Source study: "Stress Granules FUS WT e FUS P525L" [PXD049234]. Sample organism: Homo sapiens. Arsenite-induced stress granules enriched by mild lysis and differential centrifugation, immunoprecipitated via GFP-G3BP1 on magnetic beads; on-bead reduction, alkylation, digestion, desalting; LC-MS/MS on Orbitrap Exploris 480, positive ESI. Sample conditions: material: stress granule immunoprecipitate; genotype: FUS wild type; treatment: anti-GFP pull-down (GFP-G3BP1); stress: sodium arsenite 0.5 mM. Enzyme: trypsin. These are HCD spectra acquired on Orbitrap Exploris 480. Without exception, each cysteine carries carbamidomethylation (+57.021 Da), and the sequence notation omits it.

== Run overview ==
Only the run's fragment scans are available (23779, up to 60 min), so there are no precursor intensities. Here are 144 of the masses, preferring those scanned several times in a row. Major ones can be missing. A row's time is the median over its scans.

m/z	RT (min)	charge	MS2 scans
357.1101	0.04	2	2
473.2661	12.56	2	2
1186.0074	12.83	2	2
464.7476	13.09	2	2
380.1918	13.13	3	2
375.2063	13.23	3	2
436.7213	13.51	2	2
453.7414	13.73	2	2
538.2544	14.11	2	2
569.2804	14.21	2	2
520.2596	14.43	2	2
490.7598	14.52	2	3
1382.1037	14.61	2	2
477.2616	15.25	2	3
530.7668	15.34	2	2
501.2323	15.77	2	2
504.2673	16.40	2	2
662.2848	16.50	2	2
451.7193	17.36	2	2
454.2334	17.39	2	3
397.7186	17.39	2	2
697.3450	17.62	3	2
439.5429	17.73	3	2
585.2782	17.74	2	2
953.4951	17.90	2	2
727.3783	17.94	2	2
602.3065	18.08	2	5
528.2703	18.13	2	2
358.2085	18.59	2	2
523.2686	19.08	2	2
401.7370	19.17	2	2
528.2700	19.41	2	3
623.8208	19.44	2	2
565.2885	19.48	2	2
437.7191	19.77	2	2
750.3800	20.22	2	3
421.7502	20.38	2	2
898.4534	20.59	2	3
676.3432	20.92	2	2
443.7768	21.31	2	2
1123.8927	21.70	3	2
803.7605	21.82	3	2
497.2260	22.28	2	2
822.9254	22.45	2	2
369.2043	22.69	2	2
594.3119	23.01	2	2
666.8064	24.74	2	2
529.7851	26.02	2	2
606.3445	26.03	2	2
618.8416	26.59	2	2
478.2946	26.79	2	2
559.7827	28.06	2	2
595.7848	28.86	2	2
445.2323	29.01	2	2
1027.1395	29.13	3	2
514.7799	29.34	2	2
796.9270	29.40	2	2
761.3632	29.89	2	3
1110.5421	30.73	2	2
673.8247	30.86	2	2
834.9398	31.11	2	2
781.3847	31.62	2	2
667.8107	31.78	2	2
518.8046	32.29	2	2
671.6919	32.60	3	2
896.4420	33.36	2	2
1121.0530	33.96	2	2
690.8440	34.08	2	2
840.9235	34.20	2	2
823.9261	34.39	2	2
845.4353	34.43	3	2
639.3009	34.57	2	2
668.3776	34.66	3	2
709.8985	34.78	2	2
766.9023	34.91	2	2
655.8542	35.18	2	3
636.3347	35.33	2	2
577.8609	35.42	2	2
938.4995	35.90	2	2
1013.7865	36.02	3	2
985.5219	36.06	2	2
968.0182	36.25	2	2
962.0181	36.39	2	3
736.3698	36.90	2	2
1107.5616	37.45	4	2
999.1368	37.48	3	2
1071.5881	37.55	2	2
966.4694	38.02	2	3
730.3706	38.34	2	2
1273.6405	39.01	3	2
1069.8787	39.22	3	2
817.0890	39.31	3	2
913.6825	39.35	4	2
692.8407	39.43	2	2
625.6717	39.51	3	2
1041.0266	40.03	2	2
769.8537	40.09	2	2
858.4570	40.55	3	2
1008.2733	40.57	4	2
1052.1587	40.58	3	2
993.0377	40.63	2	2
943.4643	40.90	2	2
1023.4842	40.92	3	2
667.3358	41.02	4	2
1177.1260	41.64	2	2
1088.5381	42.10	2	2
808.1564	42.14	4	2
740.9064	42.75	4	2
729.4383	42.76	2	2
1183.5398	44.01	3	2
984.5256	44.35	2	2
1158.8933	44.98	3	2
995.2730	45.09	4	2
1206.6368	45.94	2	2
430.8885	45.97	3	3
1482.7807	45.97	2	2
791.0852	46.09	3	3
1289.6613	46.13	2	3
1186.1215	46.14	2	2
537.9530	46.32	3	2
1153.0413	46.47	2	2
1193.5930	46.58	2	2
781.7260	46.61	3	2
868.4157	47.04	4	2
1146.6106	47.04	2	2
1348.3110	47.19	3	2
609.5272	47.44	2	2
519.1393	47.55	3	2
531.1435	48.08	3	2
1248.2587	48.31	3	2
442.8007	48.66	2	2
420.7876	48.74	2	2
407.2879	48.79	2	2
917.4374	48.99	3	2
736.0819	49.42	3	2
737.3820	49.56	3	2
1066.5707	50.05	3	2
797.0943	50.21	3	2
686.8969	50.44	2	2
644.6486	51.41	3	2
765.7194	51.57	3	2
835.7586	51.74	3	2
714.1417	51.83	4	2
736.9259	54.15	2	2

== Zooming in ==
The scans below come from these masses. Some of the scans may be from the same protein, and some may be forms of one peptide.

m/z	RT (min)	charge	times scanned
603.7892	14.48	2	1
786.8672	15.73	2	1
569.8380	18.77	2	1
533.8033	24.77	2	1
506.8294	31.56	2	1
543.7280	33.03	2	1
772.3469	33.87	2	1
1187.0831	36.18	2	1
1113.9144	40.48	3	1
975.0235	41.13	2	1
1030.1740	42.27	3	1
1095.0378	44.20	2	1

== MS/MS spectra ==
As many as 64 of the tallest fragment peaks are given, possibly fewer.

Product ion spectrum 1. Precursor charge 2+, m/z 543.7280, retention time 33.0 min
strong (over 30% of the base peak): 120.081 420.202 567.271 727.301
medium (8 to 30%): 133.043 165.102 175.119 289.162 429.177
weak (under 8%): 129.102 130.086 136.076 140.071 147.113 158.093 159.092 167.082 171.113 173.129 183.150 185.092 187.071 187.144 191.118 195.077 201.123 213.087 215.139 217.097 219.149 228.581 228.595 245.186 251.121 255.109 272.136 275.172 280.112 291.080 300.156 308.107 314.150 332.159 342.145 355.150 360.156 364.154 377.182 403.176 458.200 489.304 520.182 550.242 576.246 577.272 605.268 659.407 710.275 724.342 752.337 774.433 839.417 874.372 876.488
Ion assignments:
120.081,Imm-F
133.043,Imm-C(cam)
158.093,y(1)-NH3
175.119,y(1)
185.092,a(2)
195.077,b(2)-H2O
213.087,b(2)
272.136,y(2)-NH3
280.112,int FC-CO
289.162,y(2)
308.107,int FC
332.159,a(3)
342.145,b(3)-H2O
360.156,b(3)
364.154,y(5)²⁺
403.176,y(3)-NH3
420.202,y(3)
429.177,y(6)-NH3²⁺
520.182,b(4)
550.242,y(4)-NH3
567.271,y(4)
710.275,y(5)-NH3
727.301,y(5)
874.372,y(6)
Putative IDs:
* (pyro)-QTFCFMNR (prob. 0.99)

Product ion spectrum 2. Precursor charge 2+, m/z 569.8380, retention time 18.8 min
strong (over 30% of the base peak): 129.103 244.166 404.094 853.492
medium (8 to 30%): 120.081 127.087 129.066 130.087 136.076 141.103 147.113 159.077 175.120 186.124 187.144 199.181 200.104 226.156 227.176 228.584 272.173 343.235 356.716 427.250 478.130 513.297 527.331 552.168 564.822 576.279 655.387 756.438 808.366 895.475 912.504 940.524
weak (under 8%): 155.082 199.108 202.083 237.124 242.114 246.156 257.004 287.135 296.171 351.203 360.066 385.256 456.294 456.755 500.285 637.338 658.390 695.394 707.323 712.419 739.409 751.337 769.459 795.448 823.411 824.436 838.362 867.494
Ion assignments:
175.120,y(1)
199.181,a(2)
227.176,b(2)
272.173,y(2)
356.716,y(6)²⁺
427.250,b(4)
456.755,y(8)²⁺
513.297,y(9)²⁺
695.394,y(6)-NH3
712.419,y(6)
824.436,y(7)-NH3
895.475,y(8)-NH3
912.504,y(8)
Putative IDs:
* LLAEGINRPR (prob. 0.99)

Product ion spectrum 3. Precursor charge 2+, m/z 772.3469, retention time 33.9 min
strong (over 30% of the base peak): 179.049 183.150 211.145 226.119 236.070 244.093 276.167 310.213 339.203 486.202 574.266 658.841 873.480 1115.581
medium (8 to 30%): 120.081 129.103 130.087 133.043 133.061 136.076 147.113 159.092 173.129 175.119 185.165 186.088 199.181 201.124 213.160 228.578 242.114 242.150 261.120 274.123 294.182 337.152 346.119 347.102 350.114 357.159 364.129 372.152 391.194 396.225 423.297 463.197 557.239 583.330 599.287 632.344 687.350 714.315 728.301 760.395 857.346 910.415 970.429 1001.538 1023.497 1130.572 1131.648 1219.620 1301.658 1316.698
Ion assignments:
133.043,Imm-C(cam)
179.049,y(1)
236.070,y(2)
244.093,b(2)
339.203,int PLQ
346.119,y(3)-H2O
347.102,y(3)-NH3
357.159,int PQM
364.129,y(3)
372.152,b(3)
396.225,int PLQG
486.202,int PQME
557.239,y(5)-NH3
574.266,y(5)
599.287,int PQMEL
687.350,y(6)
728.301,b(6)
857.346,b(7)
970.429,b(8)
Putative IDs:
* DQQPQMELPLQGC (prob. 0.99)

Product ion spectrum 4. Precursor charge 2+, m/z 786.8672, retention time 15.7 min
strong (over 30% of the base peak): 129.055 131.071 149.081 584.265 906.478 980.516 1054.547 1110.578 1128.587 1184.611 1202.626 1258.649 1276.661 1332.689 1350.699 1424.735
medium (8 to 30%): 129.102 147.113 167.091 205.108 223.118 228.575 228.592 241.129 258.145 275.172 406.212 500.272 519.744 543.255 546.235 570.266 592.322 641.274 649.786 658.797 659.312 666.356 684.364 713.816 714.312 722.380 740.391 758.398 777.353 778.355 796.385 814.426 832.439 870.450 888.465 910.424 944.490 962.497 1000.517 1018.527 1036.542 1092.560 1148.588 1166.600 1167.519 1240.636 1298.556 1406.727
Ion assignments:
129.102,y(1)-H2O
147.113,y(1)
258.145,y(2)-NH3
275.172,y(2)
406.212,y(3)
519.744,b(8)²⁺
546.235,b(4)
570.266,y(9)-NH3²⁺
584.265,b(9)²⁺
641.274,b(10)-NH3²⁺
649.786,b(10)²⁺
659.312,b(5)
713.816,b(11)²⁺
714.312,b(11)²⁺+i
777.353,y(6)
778.355,parent-NH3²⁺
796.385,b(6)
910.424,b(7)
1167.519,b(9)
1298.556,b(10)
Putative IDs:
* RMEELHNQEMQK (prob. 0.99)

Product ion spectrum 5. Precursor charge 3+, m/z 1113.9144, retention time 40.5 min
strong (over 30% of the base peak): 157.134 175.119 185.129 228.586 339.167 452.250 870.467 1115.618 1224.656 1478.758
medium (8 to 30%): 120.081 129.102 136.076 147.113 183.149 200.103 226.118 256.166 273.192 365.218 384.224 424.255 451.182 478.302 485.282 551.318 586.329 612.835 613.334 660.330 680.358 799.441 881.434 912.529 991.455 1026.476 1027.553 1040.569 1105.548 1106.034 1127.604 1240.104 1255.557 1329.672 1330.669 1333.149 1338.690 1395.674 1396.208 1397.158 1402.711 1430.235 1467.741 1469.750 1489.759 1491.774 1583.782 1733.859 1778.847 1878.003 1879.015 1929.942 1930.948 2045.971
Ion assignments:
120.081,Imm-F
157.134,a(2)
175.119,y(1)
185.129,b(2)
256.166,b(3)
365.218,int PGPI
384.224,b(4)
452.250,int PSGLP
478.302,int PGPIL
612.835,y(12)²⁺
613.334,y(12)²⁺+i
660.330,y(6)
870.467,y(8)
1040.569,y(10)
1127.604,y(11)
1224.656,y(12)
1240.104,y(23)²⁺
1338.690,y(13)
1430.235,y(27)²⁺
1467.741,y(14)
1469.750,y(28)-H2O²⁺
1478.758,y(28)²⁺
1929.942,y(18)
1930.948,y(18)+i
Putative IDs:
* AIAQPGPILPSHLN(deam)SFIDENPSGLPIGEALDR (prob. 0.80)

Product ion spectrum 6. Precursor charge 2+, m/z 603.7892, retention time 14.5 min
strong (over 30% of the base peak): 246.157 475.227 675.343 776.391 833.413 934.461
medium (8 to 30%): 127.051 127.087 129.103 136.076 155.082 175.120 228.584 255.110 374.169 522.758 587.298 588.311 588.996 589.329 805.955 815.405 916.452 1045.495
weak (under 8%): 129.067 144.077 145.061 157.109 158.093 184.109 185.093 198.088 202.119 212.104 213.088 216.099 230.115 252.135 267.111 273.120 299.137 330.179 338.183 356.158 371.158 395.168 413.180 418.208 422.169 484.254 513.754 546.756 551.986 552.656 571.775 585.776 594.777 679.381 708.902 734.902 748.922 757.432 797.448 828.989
Ion assignments:
127.051,b(2)-H2O
145.061,b(2)
157.109,y(1)-H2O
158.093,y(1)-NH3
175.120,y(1)
198.088,int SQ-H2O
202.119,int QT-CO
212.104,int QT-H2O
216.099,int SQ
230.115,int QT
246.157,y(2)
255.110,b(3)-H2O
273.120,b(3)
356.158,b(4)-H2O
374.169,b(4)
413.180,b(5)-H2O
418.208,y(4)
475.227,y(5)
522.758,y(11)-H2O²⁺
588.311,y(6)
675.343,y(7)
776.391,y(8)
815.405,y(9)-H2O
833.413,y(9)
916.452,y(10)-H2O
934.461,y(10)
1045.495,y(11)-NH3
Putative IDs:
* GSQTGTSIGGDAR (prob. 0.99)

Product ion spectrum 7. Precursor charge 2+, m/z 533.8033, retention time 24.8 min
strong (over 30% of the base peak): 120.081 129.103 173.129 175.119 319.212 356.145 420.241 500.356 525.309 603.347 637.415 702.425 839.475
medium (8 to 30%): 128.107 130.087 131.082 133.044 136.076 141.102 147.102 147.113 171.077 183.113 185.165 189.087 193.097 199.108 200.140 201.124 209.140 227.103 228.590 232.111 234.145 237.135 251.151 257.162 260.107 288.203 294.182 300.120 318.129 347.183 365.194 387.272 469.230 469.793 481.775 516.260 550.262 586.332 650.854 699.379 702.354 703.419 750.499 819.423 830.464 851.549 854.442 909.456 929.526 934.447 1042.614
Ion assignments:
175.119,y(1)
200.140,a(2)
347.183,b(3)-H2O
365.194,b(3)
420.241,y(7)²⁺
603.347,y(5)
839.475,y(7)
Putative IDs:
* NLHVSLLDR (prob. 0.98)

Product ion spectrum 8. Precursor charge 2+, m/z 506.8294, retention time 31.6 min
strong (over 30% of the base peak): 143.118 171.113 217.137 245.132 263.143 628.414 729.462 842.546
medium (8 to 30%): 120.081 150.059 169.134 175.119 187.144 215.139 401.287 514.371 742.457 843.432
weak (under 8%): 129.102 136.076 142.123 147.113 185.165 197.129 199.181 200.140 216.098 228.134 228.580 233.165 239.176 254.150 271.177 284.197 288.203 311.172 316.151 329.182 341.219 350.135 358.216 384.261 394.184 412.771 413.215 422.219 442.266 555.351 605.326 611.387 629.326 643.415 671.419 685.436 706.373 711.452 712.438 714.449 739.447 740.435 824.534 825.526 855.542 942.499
Ion assignments:
143.118,a(2)
171.113,b(2)
175.119,y(1)
187.144,int IT-CO
197.129,int IT-H2O
200.140,int NI-CO
215.139,int IT
216.098,int TN
228.134,int NI
271.177,y(2)-NH3
284.197,b(3)
288.203,y(2)
311.172,int ITN-H2O
329.182,int ITN
341.219,int NIL
384.261,y(3)-NH3
401.287,y(3)
412.771,y(7)-H2O²⁺
442.266,int ITNI
514.371,y(4)
611.387,y(5)-NH3
628.414,y(5)
711.452,y(6)-H2O
712.438,y(6)-NH3
729.462,y(6)
824.534,y(7)-H2O
825.526,y(7)-NH3
842.546,y(7)
Putative IDs:
* AVITNILLR (prob. 0.99)
Likely co-fragmented peptide: LFSDLVHTTESLR/3 at m/z 506.60, with y(5) 605.326, y(6) 706.373, y(7) 843.432, y(8) 942.499

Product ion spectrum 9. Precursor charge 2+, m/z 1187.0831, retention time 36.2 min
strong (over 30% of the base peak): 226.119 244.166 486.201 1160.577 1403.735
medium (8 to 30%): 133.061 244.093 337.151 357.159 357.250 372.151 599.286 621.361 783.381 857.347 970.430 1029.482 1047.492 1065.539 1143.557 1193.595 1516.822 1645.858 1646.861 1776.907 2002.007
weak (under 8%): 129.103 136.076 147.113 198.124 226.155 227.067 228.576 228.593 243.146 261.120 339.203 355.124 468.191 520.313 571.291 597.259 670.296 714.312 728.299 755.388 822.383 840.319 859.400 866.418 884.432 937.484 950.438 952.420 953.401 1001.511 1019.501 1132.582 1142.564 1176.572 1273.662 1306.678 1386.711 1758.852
Against scan 3, the neutral mass is about 829.47 Da heavier. Shared peaks include scan 3's b(2), b(3), b(6), b(7) and b(8). Shifted by that mass: scan 3's y(2) to 1065.539 (y(9) here), y(3) to 1193.595 (y(10) here), y(5) to 1403.735 (y(12) here), y(6) to 1516.822 (y(13) here).
Ion assignments:
129.103,y(1)-H2O
136.076,Imm-Y
147.113,y(1)
198.124,int QP-CO
226.119,int QP
226.155,y(2)-H2O
227.067,b(2)-NH3
244.093,b(2)
244.166,y(2)
339.203,int PLQ
355.124,b(3)-NH3
357.159,int PQM
357.250,y(3)
372.151,b(3)
486.201,int PQME
520.313,y(4)
597.259,b(5)
599.286,int PQMEL
621.361,y(5)
670.296,int PLQGCN
728.299,b(6)
840.319,b(7)-NH3
857.347,b(7)
952.420,b(8)-H2O
953.401,b(8)-NH3
970.430,b(8)
1001.511,y(17)²⁺
1065.539,y(9)
1176.572,y(10)-NH3
1193.595,y(10)
1306.678,y(11)
1386.711,y(12)-NH3
1403.735,y(12)
1516.822,y(13)
1645.858,y(14)
1646.861,y(14)+i
1776.907,y(15)
2002.007,y(17)
Putative IDs:
* DQQPQMELPLQGCNITYIPK (prob. 0.99)

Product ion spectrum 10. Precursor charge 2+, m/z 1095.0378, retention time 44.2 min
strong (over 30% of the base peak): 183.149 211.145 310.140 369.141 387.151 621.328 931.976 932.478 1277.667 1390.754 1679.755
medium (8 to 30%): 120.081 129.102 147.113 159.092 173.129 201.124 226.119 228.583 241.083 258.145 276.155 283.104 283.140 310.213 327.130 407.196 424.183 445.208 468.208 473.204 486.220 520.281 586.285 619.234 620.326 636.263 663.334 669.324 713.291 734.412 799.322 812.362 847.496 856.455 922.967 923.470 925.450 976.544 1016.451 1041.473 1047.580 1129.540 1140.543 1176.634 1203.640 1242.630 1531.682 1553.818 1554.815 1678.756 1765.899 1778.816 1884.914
Ion assignments:
129.102,y(1)-H2O
147.113,y(1)
258.145,y(2)-H2O
276.155,y(2)
310.140,int PPD
327.130,b(3)
407.196,y(3)
424.183,b(4)
473.204,int PPDY
520.281,y(4)
586.285,int PPDYL
619.234,b(6)-NH3
621.328,y(5)
636.263,b(6)
734.412,y(6)
799.322,b(7)
847.496,y(7)
922.967,y(16)-H2O²⁺
923.470,y(16)-NH3²⁺
931.976,y(16)²⁺
932.478,y(16)²⁺+i
976.544,y(8)
1047.580,y(9)
1277.667,y(11)
1390.754,y(12)
1553.818,y(13)
1554.815,y(13)+i
1765.899,y(15)
Putative IDs:
* (pyro)-QTNPPDYLTEAELITLMEK (prob. 0.99)

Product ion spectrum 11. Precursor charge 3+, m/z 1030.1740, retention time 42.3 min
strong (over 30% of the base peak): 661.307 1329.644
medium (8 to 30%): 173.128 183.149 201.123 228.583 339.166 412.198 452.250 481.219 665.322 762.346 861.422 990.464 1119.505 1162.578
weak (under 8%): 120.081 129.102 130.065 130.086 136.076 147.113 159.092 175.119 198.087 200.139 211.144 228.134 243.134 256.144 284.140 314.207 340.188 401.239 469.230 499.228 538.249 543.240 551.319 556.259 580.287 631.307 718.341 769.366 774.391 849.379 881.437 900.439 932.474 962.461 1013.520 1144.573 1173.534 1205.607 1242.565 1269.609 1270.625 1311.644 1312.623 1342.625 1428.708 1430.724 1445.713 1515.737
Ion assignments:
120.081,Imm-F
159.092,Imm-W
173.128,a(2)
175.119,y(1)
183.149,int PL-CO
201.123,b(2)
211.144,int PL
243.134,int LE
256.144,int PW-CO
284.140,int PW
314.207,b(3)
340.188,int PLE
401.239,b(4)
412.198,int PWQ
469.230,int PLEE
499.228,int PWQS
543.240,int MPWQ
556.259,int PLEES
631.307,int PGFTEV
661.307,y(5)
665.322,y(11)²⁺
774.391,y(6)
861.422,y(7)
932.474,b(9)
990.464,y(8)
1013.520,b(10)-H2O
1119.505,y(9)
1144.573,b(11)-H2O
1162.578,b(11)
1311.644,y(11)-H2O
1312.623,y(11)-NH3
1329.644,y(11)
1428.708,y(12)
1445.713,b(13)
1515.737,y(13)
Putative IDs:
* TVLSPGFTEVMPWQSVPLEESLPTCQR (prob. 0.99)

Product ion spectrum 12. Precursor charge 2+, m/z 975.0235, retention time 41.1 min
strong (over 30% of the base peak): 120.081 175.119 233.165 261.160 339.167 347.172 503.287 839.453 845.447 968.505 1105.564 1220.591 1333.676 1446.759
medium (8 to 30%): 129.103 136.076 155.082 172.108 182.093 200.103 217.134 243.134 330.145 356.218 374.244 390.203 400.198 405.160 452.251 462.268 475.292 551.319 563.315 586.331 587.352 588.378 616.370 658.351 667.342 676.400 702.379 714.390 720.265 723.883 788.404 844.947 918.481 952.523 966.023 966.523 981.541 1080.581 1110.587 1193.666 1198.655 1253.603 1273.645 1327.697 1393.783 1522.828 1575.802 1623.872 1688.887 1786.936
Ion assignments:
120.081,Imm-F
136.076,Imm-Y
175.119,y(1)
233.165,a(2)
243.134,int LE
261.160,b(2)
356.218,int LEL
374.244,b(3)
390.203,int FLE
462.268,y(4)
475.292,a(4)
503.287,b(4)
563.315,y(5)
588.378,a(5)
616.370,b(5)
667.342,y(11)²⁺
676.400,y(6)
723.883,y(12)²⁺
788.404,y(13)²⁺
844.947,y(14)²⁺
845.447,y(14)²⁺+i
918.481,y(15)²⁺
966.023,parent-H2O²⁺
966.523,parent-H2O²⁺+i
968.505,y(8)
981.541,b(8)
1105.564,y(9)
1110.587,b(9)
1220.591,y(10)
1273.645,b(10)
1333.676,y(11)
1446.759,y(12)
1575.802,y(13)
1688.887,y(14)
Putative IDs:
* LFLELLDHEYLTSTVR (prob. 0.99)
Likely co-fragmented peptide: QAFAPFCAEDYTESLLQLHDAEIVR/3 at m/z 975.14, with b(2) 200.103, b(3) 347.172, y(5) 587.352, y(6) 702.379, y(8) 952.523, y(9) 1080.581, y(10) 1193.666, y(12) 1393.783, y(13) 1522.828, y(14) 1623.872, y(15) 1786.936

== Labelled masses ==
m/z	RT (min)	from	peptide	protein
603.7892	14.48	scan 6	GSQTGTSIGGDAR	SYNM
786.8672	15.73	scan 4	RMEELHNQEMQK	SFPQ
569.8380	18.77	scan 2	LLAEGINRPR	TOP3B
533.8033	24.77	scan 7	NLHVSLLDR	HELZ
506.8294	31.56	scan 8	AVITNILLR	AFAP1
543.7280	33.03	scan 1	(pyro)-QTFCFMNR	AFAP1
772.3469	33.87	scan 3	DQQPQMELPLQGC	AFAP1
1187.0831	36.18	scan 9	DQQPQMELPLQGCNITYIPK	AFAP1
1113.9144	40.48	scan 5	AIAQPGPILPSHLN(deam)SFIDENPSGLPIGEALDR (uncertain)	HELZ, if the peptide is right
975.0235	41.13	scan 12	LFLELLDHEYLTSTVR	AFAP1
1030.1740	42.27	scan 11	TVLSPGFTEVMPWQSVPLEESLPTCQR	TOP3B
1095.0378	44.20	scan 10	(pyro)-QTNPPDYLTEAELITLMEK	TOP3B

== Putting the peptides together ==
- Scans 1, 3, 8, 9 and 12: 5 peptides of Actin filament-associated protein 1 (AFAP1, Q8N556). These scans cover residues 10-25, 29-37, 189-208 and 468-475 of its 730 residues.
- Scans 2, 10 and 11: 3 peptides of DNA topoisomerase 3-beta-1 (TOP3B, O95985). These scans cover residues 370-379, 446-472 and 487-505 of its 862 residues.